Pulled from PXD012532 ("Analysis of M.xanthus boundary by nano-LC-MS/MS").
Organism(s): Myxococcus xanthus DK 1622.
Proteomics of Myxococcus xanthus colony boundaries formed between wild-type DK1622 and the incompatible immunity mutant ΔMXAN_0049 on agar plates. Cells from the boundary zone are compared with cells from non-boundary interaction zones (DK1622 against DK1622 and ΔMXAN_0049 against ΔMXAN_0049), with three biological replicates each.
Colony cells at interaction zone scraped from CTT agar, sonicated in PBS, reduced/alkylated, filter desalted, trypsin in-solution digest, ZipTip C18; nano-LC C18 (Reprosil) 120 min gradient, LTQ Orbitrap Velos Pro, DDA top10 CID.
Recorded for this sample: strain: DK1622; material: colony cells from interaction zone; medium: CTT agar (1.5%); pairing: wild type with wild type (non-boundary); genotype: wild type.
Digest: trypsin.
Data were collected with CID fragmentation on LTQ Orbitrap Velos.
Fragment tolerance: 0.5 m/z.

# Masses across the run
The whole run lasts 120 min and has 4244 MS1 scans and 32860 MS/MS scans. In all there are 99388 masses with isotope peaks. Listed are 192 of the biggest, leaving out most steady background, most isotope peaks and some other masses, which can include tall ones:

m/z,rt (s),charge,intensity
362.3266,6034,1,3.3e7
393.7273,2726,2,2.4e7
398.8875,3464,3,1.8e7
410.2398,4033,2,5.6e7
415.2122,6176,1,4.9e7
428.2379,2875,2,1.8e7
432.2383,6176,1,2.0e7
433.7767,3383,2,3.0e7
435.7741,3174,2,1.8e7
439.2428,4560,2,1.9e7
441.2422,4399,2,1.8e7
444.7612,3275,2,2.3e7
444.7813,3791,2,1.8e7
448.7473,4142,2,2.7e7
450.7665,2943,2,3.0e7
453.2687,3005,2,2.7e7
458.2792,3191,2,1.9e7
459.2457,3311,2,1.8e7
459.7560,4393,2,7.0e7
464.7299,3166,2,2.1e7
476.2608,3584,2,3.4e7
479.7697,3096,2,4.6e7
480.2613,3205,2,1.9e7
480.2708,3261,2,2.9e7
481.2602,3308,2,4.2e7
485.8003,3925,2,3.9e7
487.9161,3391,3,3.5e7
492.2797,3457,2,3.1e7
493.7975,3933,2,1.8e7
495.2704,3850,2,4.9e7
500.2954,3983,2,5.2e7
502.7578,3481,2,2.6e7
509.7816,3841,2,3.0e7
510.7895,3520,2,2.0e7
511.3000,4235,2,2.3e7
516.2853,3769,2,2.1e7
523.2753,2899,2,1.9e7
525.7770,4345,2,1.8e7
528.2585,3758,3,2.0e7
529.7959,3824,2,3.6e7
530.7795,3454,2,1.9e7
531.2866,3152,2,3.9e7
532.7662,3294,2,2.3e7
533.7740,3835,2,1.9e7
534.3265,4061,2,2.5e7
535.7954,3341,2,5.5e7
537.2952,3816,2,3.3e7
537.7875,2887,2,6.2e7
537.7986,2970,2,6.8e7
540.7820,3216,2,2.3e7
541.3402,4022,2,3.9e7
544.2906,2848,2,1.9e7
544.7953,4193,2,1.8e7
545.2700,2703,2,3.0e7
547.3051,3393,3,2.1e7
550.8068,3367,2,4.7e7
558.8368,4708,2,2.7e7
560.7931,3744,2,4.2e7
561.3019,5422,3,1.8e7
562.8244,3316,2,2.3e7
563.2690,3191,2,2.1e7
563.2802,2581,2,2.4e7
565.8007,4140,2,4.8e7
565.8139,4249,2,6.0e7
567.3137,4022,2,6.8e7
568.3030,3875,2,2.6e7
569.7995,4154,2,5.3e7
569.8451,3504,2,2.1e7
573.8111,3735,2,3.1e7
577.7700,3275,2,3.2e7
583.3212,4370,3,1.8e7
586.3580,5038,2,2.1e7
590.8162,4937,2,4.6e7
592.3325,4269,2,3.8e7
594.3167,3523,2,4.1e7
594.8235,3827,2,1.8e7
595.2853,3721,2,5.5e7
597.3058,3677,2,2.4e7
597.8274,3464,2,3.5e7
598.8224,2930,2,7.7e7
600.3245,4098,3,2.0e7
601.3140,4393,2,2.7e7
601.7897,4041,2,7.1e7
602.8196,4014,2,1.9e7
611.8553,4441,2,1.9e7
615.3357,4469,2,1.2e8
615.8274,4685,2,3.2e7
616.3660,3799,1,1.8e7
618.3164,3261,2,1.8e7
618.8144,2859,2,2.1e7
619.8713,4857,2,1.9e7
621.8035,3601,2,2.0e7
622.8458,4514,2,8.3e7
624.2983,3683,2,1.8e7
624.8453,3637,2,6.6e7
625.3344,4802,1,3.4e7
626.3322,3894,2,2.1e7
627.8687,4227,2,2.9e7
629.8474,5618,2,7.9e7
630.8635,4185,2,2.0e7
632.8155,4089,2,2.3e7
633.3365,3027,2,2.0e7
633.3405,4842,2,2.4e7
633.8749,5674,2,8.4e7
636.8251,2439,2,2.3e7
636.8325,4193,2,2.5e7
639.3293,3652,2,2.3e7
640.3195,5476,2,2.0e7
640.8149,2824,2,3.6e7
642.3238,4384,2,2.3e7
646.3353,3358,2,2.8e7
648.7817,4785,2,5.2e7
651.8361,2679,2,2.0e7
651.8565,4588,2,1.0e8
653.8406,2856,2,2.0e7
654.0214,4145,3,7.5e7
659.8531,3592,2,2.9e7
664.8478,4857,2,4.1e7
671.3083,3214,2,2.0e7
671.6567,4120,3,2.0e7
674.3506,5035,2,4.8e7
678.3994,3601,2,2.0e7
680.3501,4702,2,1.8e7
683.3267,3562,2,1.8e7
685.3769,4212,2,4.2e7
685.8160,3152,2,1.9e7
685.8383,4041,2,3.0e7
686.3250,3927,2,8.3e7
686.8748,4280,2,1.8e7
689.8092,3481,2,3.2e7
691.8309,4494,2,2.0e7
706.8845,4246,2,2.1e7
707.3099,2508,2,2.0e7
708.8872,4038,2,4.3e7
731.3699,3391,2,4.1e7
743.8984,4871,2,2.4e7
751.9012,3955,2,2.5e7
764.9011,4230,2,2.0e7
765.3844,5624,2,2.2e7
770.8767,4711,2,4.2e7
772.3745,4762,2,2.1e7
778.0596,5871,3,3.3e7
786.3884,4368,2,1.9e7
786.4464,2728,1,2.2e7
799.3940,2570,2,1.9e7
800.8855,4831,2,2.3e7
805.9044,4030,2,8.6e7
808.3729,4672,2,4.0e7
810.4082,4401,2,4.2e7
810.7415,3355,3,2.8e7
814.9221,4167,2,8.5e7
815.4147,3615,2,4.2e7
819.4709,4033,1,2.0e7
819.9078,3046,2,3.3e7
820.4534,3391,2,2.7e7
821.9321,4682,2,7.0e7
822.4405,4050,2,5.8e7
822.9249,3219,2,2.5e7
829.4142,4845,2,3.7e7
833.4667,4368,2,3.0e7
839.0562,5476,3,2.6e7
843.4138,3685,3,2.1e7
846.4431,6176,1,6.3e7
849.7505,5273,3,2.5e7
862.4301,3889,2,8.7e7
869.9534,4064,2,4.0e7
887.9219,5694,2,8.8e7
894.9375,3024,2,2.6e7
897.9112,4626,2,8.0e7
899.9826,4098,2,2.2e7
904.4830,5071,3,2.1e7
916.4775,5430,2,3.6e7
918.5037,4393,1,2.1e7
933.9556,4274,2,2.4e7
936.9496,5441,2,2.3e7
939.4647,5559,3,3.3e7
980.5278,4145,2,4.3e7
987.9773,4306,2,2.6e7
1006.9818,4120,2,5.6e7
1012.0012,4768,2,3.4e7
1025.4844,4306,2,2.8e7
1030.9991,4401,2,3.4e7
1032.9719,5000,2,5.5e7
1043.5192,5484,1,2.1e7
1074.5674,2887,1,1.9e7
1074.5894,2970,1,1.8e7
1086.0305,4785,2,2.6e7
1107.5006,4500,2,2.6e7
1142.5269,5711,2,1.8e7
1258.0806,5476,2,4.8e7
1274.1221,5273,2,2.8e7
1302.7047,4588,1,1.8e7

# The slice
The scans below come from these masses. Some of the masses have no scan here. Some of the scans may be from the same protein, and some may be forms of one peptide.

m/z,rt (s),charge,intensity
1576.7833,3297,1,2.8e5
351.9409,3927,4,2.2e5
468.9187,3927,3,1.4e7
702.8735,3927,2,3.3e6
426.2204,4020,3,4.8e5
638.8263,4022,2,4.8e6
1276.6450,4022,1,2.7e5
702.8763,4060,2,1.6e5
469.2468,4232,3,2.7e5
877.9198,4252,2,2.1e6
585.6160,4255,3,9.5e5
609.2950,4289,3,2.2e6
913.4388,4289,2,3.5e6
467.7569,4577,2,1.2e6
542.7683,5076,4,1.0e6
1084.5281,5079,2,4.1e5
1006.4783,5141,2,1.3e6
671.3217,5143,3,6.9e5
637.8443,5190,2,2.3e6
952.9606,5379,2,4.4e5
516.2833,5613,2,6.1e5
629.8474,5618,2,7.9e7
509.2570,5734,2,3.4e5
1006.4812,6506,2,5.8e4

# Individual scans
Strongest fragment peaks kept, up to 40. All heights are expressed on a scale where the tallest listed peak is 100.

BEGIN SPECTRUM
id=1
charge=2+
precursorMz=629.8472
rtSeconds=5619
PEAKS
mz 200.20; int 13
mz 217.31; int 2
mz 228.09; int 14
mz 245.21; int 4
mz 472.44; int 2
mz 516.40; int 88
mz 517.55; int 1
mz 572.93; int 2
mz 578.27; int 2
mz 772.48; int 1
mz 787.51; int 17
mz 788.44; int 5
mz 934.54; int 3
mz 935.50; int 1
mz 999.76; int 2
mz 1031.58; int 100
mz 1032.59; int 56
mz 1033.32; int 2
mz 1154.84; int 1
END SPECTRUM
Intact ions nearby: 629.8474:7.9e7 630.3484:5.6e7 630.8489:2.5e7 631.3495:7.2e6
Top hit: NLPFPMLADIK, 50% or NLPFPMLADLK, 50%
I/L variants: identical fragment masses.
Assignments (top candidate): a2 = 200.20 | b2 = 228.09 | y9 2+ = 516.40 | y7 = 787.51 | y7 isotope = 788.44 | y8 = 934.54 | y8 isotope = 935.50 | b9 = 999.76 | y9 = 1031.58 | y9 isotope = 1032.59

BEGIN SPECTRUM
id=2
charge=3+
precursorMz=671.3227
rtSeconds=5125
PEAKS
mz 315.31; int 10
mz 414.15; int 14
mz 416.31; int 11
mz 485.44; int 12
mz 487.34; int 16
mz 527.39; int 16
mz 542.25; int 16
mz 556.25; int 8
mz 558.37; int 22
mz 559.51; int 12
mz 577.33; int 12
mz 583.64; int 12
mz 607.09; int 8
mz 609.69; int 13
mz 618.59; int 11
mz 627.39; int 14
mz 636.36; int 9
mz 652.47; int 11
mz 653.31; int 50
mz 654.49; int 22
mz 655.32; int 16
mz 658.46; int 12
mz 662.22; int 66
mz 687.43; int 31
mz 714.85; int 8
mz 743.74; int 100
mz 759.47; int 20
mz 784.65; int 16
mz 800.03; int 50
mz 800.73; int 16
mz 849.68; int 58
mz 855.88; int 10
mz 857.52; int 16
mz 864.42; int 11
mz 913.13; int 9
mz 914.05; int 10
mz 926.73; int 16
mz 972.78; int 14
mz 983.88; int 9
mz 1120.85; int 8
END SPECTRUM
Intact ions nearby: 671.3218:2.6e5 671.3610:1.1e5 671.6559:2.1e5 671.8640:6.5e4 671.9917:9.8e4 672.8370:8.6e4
Top hit: DAQVLGLSTDSEFVHHAW, 90%
Assignments: b3 = 315.31 | b4 = 414.15 | b5 = 527.39 | y16 3+ = 609.69 | y11 2+ = 658.46 | y12 2+ = 714.85 | y13 2+ = 743.74 | b8 = 784.65 | y14 2+ = 800.03 | b15 2+ = 800.73 | y15 2+ = 849.68

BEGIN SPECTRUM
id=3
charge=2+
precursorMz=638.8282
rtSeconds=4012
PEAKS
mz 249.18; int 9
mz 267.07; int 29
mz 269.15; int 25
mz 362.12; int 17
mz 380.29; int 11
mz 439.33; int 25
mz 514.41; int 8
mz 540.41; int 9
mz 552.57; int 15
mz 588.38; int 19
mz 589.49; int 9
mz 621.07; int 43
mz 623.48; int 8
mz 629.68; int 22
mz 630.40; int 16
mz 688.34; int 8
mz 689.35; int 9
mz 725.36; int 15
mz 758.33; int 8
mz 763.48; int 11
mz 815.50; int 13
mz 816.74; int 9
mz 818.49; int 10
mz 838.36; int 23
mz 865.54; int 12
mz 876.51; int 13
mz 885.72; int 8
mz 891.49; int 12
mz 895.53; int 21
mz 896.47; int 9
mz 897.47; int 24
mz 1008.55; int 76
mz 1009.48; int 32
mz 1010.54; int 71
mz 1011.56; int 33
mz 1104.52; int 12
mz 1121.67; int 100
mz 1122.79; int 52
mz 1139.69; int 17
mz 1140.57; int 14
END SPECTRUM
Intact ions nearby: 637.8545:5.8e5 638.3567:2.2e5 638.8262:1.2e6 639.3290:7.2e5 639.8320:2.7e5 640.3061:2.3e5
Top hit: HELC(cam)NALGILH, 99%
Assignments: b2-H2O = 249.18 | b2 = 267.07 | y2 = 269.15 | b3-H2O = 362.12 | b3 = 380.29 | y4 = 439.33 | b4 = 540.41 | y5 = 552.57 | y6 = 623.48 | p-H2O 2+ = 629.68 | b6 = 725.36 | b7 = 838.36 | b8 = 895.53 | b8 isotope = 896.47 | y8 = 897.47 | b9 = 1008.55 | b9 isotope = 1009.48 | y9 = 1010.54 | y9 isotope = 1011.56 | b10-NH3 = 1104.52 | b10 = 1121.67 | b10 isotope = 1122.79 | y10 = 1139.69 | y10 isotope = 1140.57

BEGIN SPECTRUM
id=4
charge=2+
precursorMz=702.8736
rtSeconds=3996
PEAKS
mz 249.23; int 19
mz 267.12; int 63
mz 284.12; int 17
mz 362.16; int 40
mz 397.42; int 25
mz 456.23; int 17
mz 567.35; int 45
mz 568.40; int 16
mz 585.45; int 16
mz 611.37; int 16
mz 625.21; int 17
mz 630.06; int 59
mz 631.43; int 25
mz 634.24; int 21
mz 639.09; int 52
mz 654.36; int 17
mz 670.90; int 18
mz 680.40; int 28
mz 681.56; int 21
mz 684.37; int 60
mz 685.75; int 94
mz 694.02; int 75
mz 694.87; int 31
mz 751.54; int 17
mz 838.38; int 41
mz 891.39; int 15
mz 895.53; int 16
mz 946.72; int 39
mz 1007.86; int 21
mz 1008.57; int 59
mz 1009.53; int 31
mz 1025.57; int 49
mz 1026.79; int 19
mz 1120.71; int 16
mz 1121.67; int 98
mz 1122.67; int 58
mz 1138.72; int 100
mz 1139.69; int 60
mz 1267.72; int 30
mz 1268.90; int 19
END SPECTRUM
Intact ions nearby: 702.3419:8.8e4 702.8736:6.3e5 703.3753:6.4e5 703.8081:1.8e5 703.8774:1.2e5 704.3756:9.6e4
Compared with scan 3, the neutral mass is about 128.09 Da heavier. Recurring here: that scan's b2, b7, b8, b9 and b10. Moved by the same mass: scan 3's y2 to 397.42 (y3 here), y4 to 567.35 (y5 here), y5 to 680.40 (y6 here), y6 to 751.54 (y7 here), y8 to 1025.57 (y9 here).
Top hit: HELC(cam)NALGILHK, 99%
Assignments: b2-H2O = 249.23 | b2 = 267.12 | y2 = 284.12 | b3-H2O = 362.16 | y3 = 397.42 | y5 = 567.35 | y5 isotope = 568.40 | b11 2+ = 630.06 | y11 2+ = 634.24 | b5 = 654.36 | y6 = 680.40 | p-H2O 2+ = 694.02 | y7 = 751.54 | b7 = 838.38 | b8 = 895.53 | b9 = 1008.57 | b9 isotope = 1009.53 | y9 = 1025.57 | b10 = 1121.67 | b10 isotope = 1122.67 | y10 = 1138.72 | y10 isotope = 1139.69 | y11 = 1267.72 | y11 isotope = 1268.90

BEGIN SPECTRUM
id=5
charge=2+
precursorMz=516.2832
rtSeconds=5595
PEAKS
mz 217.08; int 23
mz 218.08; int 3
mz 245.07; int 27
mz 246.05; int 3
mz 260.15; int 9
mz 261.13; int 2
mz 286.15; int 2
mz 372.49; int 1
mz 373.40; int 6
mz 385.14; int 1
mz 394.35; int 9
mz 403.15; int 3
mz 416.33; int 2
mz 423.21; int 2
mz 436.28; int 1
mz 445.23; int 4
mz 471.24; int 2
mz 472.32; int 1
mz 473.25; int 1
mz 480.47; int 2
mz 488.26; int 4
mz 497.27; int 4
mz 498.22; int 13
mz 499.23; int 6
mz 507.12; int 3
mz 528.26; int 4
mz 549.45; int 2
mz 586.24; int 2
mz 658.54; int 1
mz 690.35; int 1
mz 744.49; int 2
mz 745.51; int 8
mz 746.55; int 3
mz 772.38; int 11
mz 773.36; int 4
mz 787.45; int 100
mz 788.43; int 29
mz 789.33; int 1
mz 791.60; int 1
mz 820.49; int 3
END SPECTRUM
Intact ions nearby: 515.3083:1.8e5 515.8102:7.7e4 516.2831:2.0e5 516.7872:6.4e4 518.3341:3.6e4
Top hit: PFPMLADIK, 50% or PFPMLADLK, 50%
I/L variants: identical fragment masses.
Assignments (top candidate): a2 = 217.08 | b2 = 245.07 | y2 = 260.15 | y7 2+ = 394.35 | a4 = 445.23 | b7 = 772.38 | b7 isotope = 773.36 | y7 = 787.45 | y7 isotope = 788.43

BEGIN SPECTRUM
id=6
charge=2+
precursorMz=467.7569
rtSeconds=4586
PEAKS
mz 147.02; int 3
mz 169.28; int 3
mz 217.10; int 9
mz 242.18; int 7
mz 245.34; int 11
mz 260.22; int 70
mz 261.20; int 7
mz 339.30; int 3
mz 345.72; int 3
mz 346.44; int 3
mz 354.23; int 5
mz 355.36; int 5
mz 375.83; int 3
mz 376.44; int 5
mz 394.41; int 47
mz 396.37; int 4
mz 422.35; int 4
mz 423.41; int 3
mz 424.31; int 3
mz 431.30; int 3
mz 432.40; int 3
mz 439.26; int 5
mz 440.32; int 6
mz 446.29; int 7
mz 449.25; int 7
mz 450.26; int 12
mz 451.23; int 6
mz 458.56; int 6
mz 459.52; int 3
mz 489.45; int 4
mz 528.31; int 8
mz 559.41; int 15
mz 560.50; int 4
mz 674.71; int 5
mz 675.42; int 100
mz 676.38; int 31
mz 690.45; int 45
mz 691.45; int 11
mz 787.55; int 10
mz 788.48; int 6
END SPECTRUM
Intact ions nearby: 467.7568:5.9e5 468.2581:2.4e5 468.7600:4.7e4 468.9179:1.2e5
Top hit: FPMLADIK, 50% or FPMLADLK, 50%
I/L variants: identical fragment masses.
Assignments (top candidate): a2 = 217.10 | y2-H2O = 242.18 | b2 = 245.34 | y2 = 260.22 | y6 2+ = 345.72 | y7 2+ = 394.41 | y4 = 446.29 | b4 = 489.45 | y5 = 559.41 | b6 = 675.42 | b6 isotope = 676.38 | y6 = 690.45 | y6 isotope = 691.45 | y7 = 787.55 | b7 = 788.48

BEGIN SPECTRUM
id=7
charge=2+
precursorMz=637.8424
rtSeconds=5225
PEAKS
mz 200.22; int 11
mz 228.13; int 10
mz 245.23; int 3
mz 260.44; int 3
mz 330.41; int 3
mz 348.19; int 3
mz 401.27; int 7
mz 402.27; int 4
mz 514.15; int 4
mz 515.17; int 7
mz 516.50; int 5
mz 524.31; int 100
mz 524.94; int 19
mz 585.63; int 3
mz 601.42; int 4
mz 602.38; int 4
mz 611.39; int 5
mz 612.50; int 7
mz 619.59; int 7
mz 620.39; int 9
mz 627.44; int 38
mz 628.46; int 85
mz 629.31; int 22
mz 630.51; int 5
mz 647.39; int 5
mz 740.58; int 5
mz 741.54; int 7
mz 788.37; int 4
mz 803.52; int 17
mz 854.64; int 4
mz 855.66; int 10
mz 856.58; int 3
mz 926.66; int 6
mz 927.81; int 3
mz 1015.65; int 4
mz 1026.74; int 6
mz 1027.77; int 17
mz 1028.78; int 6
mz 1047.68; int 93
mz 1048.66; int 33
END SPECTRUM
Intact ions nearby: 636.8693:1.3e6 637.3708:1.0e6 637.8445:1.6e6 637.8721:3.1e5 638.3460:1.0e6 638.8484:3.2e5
Top hit: NLPFPM(ox)LADIK, 40% or NLPFPM(ox)LADLK, 40%
I/L variants: identical fragment masses.
Assignments (top candidate): a2 = 200.22 | b2 = 228.13 | y2 = 260.44 | y9 2+ = 524.31 | p-H2O 2+ = 628.46 | y7 = 803.52 | b9 = 1015.65 | y9 = 1047.68 | y9 isotope = 1048.66

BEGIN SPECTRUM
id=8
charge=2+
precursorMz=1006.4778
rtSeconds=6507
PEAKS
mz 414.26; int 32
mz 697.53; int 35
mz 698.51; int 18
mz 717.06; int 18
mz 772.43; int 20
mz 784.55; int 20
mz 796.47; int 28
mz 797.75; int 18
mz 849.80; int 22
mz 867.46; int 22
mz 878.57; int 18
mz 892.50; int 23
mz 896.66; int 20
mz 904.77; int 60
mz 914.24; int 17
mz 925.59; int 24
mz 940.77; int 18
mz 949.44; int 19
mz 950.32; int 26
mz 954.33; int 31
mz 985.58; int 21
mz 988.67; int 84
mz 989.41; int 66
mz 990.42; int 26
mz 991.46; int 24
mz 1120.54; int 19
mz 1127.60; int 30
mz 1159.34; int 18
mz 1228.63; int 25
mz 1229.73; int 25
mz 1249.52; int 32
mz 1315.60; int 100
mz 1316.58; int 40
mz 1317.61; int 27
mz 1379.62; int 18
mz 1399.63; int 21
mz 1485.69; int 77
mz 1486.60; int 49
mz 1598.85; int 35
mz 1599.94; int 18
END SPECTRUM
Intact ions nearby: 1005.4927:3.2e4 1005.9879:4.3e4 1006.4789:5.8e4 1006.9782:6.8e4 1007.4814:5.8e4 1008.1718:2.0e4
Same neutral mass as scan 2, at another charge, but 23 min later. Recurring here: that scan's b4, b8 and y15 2+.
Top hit: DAQVLGLSTDSEFVHHAW, 99%
Assignments: b4 = 414.26 | b7 = 697.53 | b7 isotope = 698.51 | b8 = 784.55 | y6 = 796.47 | y15 2+ = 849.80 | b9-H2O = 867.46 | b17 2+ or y16-H2O 2+ = 904.77 | y7 = 925.59 | y9 = 1127.60 | y10 = 1228.63 | y11 = 1315.60 | y11 isotope = 1316.58 | y13 = 1485.69 | y13 isotope = 1486.60 | y14 = 1598.85

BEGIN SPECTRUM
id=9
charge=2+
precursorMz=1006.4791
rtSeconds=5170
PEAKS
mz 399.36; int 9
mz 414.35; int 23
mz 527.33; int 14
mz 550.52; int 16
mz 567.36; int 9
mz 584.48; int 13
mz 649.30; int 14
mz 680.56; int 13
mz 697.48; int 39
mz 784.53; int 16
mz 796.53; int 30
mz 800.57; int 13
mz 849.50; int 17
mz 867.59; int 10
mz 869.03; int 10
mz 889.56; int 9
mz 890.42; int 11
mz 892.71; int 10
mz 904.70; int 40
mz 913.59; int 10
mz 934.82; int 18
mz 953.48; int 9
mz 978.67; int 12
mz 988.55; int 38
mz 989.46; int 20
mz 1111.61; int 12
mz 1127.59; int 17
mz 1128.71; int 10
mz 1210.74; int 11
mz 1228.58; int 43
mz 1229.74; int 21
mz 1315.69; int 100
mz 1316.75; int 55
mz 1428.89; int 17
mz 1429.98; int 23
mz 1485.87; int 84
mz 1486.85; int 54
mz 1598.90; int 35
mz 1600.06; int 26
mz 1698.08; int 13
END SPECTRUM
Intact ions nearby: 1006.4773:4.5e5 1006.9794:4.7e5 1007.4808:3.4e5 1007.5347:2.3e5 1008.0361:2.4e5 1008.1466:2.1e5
Same precursor as scan 8, but 22 min earlier. Recurring here: scan 8's b8, y6, y9, y10, y11, y13, y14 and y15 2+.
Top hit: DAQVLGLSTDSEFVHHAW, 99%
Assignments: b4 = 414.35 | b5 = 527.33 | y4 = 550.52 | b6-NH3 = 567.36 | b6 = 584.48 | y5 = 649.30 | b7-NH3 = 680.56 | b7 = 697.48 | b8 = 784.53 | y6 = 796.53 | y15 2+ = 849.50 | b9-H2O = 867.59 | b16 2+ = 869.03 | b17 2+ or y16-H2O 2+ = 904.70 | y16 2+ = 913.59 | y9 = 1127.59 | y9 isotope = 1128.71 | y10-H2O = 1210.74 | y10 = 1228.58 | y10 isotope = 1229.74 | y11 = 1315.69 | y11 isotope = 1316.75 | y12 = 1428.89 | y13 = 1485.87 | y13 isotope = 1486.85 | y14 = 1598.90 | y14 isotope = 1600.06 | y15 = 1698.08

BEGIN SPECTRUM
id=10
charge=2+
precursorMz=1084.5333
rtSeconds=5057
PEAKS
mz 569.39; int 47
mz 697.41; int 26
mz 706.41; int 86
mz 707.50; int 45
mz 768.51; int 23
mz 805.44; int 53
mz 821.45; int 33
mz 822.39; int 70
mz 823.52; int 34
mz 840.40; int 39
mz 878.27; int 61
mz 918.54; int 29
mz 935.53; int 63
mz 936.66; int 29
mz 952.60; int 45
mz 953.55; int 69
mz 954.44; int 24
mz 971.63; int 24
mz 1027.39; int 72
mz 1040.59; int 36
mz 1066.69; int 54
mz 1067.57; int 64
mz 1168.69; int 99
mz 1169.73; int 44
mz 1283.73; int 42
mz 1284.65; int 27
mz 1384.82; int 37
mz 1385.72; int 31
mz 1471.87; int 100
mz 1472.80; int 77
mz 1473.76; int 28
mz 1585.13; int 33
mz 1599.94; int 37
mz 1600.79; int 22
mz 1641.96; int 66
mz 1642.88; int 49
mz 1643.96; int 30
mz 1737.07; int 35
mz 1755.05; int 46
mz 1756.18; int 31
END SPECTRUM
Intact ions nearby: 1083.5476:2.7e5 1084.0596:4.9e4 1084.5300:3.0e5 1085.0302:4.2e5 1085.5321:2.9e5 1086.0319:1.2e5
Relative to scan 9, this peptide measures about 156.11 Da heavier. The peaks in common include scan 9's b7. Moved by the same mass: that scan's y4 to 706.41 (y5 here), y5 to 805.44 (y6 here), y6 to 952.60 (y7 here), y9 to 1283.73 (y10 here), y10 to 1384.82 (y11 here).
Top hit: DAQVLGLSTDSEFVHHAWR, 99%
Assignments: y4 = 569.39 | b7 = 697.41 | y5 = 706.41 | y5 isotope = 707.50 | y6 = 805.44 | y14 2+ = 821.45 | y15 2+ = 878.27 | y16-H2O 2+ = 918.54 | y7 = 952.60 | y18 2+ = 1027.39 | y9 = 1168.69 | y9 isotope = 1169.73 | y10 = 1283.73 | y10 isotope = 1284.65 | y11 = 1384.82 | y11 isotope = 1385.72 | y12 = 1471.87 | y12 isotope = 1472.80 | b15 = 1599.94 | b15 isotope = 1600.79 | y14 = 1641.96 | y14 isotope = 1642.88 | b16 = 1737.07 | y15 = 1755.05 | y15 isotope = 1756.18

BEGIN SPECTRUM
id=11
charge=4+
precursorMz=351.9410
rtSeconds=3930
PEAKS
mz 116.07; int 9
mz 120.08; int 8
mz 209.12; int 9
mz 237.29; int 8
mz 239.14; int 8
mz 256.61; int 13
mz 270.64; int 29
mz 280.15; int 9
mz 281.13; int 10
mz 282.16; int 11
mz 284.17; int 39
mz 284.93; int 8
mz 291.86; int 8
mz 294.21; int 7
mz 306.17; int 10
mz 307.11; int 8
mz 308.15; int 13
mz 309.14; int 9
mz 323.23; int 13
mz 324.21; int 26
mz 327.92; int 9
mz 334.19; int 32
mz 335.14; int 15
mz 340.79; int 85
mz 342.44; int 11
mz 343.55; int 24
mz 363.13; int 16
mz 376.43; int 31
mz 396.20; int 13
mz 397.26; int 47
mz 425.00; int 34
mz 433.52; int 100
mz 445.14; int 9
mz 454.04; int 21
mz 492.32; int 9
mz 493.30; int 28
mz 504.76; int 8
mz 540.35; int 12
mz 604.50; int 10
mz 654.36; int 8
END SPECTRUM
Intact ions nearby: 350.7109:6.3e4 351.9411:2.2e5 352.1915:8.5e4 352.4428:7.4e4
The same neutral mass as scan 4, at another charge. The peaks in common include scan 4's b5, y2 and y3.
Top hit: HELC(cam)NALGILHK, 99%
Assignments: a2 = 239.14 | b4 2+ = 270.64 | y2 = 284.17 | b5 2+ = 327.92 | y6 2+ = 340.79 | b6 2+ = 363.13 | y7 2+ = 376.43 | y3 = 397.26 | y8 2+ = 433.52 | y4-H2O = 492.32 | y4-NH3 = 493.30 | b4 = 540.35 | b5 = 654.36

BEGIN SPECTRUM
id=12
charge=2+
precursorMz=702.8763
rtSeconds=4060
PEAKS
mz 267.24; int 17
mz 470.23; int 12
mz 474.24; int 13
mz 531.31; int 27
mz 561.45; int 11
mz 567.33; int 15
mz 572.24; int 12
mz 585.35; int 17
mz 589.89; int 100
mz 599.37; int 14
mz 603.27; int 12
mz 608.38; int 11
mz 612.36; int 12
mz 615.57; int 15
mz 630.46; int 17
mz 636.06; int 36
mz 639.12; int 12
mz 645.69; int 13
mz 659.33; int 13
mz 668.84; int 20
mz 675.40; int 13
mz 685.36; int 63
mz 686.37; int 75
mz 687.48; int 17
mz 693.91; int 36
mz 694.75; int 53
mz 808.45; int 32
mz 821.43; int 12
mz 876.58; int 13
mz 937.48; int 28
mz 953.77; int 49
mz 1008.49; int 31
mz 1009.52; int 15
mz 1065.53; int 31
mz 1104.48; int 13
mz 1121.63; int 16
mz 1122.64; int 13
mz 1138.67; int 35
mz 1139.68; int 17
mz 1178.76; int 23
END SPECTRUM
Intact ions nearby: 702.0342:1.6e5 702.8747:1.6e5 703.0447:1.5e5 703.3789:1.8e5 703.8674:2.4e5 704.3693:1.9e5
The same precursor as scan 4. Shared peaks include scan 4's b9, b10, y5 and y10.
Top hit: HELC(cam)NALGILHK, 90%
Assignments: b2 or y2-NH3 = 267.24 | y5 = 567.33 | p-H2O 2+ = 693.91 | p-NH3 2+ = 694.75 | b7-NH3 = 821.43 | b9 = 1008.49 | b9 isotope = 1009.52 | b10-NH3 = 1104.48 | b10 = 1121.63 | b10 isotope = 1122.64 | y10 = 1138.67 | y10 isotope = 1139.68

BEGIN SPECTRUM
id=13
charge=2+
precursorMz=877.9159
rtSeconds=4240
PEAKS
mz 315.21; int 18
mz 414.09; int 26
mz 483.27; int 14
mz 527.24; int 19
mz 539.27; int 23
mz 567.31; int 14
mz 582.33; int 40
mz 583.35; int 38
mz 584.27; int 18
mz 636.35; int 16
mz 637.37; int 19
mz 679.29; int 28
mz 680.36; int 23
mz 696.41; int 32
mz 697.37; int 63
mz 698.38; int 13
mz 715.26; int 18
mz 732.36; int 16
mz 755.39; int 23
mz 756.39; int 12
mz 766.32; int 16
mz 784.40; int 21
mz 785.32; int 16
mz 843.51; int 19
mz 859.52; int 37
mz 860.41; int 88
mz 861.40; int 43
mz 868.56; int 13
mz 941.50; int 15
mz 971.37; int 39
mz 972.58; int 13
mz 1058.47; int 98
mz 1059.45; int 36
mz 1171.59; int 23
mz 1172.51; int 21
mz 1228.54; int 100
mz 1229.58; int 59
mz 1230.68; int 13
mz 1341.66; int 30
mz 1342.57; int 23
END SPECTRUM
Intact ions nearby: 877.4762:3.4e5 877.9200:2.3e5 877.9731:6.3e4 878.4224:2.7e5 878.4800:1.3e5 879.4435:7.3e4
Relative to scan 8, this peptide measures about 257.12 Da lighter. Recurring here: that scan's b4, b7 and b8. Shifted by that mass: that scan's y6 to 539.27 (y4 here), y10 to 971.37 (y8 here), y11 to 1058.47 (y9 here), y13 to 1228.54 (y11 here), y14 to 1341.66 (y12 here).
Top hit: DAQVLGLSTDSEFVHH, 99%
Assignments: b3 = 315.21 | b4 = 414.09 | b5 = 527.24 | y4 = 539.27 | b6-NH3 = 567.31 | b6 = 584.27 | b7-H2O = 679.29 | b7 = 697.37 | b7 isotope = 698.38 | y6 = 755.39 | y6 isotope = 756.39 | b8-H2O = 766.32 | b8 = 784.40 | y8 = 971.37 | y9 = 1058.47 | y9 isotope = 1059.45 | y10 = 1171.59 | y10 isotope = 1172.51 | y11 = 1228.54 | y11 isotope = 1229.58 | y12 = 1341.66 | y12 isotope = 1342.57

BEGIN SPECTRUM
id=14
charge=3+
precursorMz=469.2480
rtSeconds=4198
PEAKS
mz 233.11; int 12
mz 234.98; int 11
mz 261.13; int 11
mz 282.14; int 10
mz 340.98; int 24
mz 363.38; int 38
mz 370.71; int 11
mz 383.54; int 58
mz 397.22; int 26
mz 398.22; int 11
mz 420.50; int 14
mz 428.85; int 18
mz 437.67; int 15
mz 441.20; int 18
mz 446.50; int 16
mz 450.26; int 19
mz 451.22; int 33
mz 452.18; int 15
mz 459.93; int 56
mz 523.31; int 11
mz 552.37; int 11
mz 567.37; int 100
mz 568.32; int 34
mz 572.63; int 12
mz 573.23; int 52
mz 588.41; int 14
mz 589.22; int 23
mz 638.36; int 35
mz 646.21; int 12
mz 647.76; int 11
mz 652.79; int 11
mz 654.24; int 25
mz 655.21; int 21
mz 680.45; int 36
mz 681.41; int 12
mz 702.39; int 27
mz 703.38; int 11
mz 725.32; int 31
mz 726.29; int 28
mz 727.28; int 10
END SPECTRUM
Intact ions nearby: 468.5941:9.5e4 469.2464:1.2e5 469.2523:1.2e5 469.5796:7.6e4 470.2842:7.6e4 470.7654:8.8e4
Top hit: no reliable match

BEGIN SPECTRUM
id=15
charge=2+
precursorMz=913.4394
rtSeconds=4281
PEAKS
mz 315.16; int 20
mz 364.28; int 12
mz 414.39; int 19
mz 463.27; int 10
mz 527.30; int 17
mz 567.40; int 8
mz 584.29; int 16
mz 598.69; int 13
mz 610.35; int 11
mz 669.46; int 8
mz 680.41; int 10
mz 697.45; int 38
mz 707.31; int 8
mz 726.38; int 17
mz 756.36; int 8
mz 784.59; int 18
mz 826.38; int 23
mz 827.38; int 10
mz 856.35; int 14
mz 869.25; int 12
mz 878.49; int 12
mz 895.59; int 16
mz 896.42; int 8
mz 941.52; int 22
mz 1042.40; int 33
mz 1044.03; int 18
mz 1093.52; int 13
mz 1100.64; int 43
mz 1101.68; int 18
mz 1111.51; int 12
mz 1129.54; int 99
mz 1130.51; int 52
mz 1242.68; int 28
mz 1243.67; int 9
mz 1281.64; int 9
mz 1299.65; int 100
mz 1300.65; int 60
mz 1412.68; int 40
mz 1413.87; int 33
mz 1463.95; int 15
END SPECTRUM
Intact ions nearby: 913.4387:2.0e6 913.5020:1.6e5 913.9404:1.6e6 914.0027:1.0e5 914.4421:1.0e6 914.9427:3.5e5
Against scan 13, the neutral mass is about 71.05 Da heavier. Recurring here: scan 13's b3, b4, b5, b6, b7 and b8. Moved by the same mass: that scan's y4 to 610.35 (y5 here), y6 to 826.38 (y7 here), y8 to 1042.40 (y9 here), y9 to 1129.54 (y10 here), y10 to 1242.68 (y11 here).
Top hit: DAQVLGLSTDSEFVHHA, 99%
Assignments: b3 = 315.16 | y3 = 364.28 | b4 = 414.39 | y4 = 463.27 | b5 = 527.30 | b6-NH3 = 567.40 | b6 = 584.29 | y5 = 610.35 | a7 = 669.46 | b7-NH3 = 680.41 | b7 = 697.45 | y14 2+ = 756.36 | b8 = 784.59 | y7 = 826.38 | y7 isotope = 827.38 | b16 2+ = 869.25 | y8 = 941.52 | y9 = 1042.40 | y10-H2O = 1111.51 | y10 = 1129.54 | y10 isotope = 1130.51 | y11 = 1242.68 | y11 isotope = 1243.67 | y12-H2O = 1281.64 | y12 = 1299.65 | y12 isotope = 1300.65 | y13 = 1412.68 | y13 isotope = 1413.87

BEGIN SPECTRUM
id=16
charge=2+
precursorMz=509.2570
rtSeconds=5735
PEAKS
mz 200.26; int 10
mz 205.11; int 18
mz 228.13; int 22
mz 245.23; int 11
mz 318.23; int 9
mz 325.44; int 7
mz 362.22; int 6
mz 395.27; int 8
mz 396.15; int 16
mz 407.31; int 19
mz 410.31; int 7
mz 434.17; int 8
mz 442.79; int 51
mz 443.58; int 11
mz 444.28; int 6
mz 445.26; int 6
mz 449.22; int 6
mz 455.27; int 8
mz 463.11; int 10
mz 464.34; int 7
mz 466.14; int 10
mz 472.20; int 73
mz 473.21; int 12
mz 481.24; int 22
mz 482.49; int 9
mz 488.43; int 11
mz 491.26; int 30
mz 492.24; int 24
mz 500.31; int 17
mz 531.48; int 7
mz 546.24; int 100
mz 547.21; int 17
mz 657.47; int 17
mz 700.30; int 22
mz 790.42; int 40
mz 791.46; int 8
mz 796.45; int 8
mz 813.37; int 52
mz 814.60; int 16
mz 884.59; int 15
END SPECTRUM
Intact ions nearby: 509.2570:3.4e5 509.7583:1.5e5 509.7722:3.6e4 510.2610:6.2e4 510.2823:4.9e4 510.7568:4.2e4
Top hit: NLPFPMLAD, 99%
Assignments: a2 = 200.26 | y2 = 205.11 | b2 = 228.13 | y3 = 318.23 | a4 = 444.28 | y4 = 449.22 | b4-NH3 = 455.27 | b4 = 472.20 | b4 isotope = 473.21 | p-H2O 2+ = 500.31 | y5 = 546.24 | y5 isotope = 547.21 | b6 = 700.30 | y7 = 790.42 | y7 isotope = 791.46 | b7-NH3 = 796.45 | b7 = 813.37 | b8 = 884.59

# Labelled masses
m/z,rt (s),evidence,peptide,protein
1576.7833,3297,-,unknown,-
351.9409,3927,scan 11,HELC(cam)NALGILHK,ahpC
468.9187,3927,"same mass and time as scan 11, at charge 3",HELC(cam)NALGILHK,ahpC
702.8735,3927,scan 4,HELC(cam)NALGILHK,ahpC
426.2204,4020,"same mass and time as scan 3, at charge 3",HELC(cam)NALGILH,ahpC
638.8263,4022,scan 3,HELC(cam)NALGILH,ahpC
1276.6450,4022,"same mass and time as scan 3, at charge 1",HELC(cam)NALGILH,ahpC
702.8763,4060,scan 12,HELC(cam)NALGILHK,ahpC
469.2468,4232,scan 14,unknown,-
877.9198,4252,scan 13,DAQVLGLSTDSEFVHH,ahpC
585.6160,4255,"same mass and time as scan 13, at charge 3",DAQVLGLSTDSEFVHH,ahpC
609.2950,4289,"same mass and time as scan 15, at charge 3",DAQVLGLSTDSEFVHHA,ahpC
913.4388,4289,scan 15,DAQVLGLSTDSEFVHHA,ahpC
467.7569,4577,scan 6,FPMLADIK (I or L uncertain),ahpC
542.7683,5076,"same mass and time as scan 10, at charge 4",DAQVLGLSTDSEFVHHAWR,ahpC
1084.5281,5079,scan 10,DAQVLGLSTDSEFVHHAWR,ahpC
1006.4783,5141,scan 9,DAQVLGLSTDSEFVHHAW,ahpC
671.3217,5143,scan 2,DAQVLGLSTDSEFVHHAW,ahpC
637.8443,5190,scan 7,NLPFPM(ox)LADIK (I or L uncertain),ahpC
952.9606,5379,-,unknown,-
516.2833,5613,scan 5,PFPMLADIK (I or L uncertain),ahpC
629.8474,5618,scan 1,NLPFPMLADIK (I or L uncertain),ahpC
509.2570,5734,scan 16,NLPFPMLAD,ahpC
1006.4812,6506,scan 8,DAQVLGLSTDSEFVHHAW,ahpC

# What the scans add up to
- Scans 1, 2, 3, 4, 5, 6, 7, 8, 9, 10, 11, 12, 13, 15 and 16: 10 peptides of Alkyl hydroperoxide reductase C (ahpC, Q1DC07). These scans cover residues 69-87 and 95-117 of its 184 residues.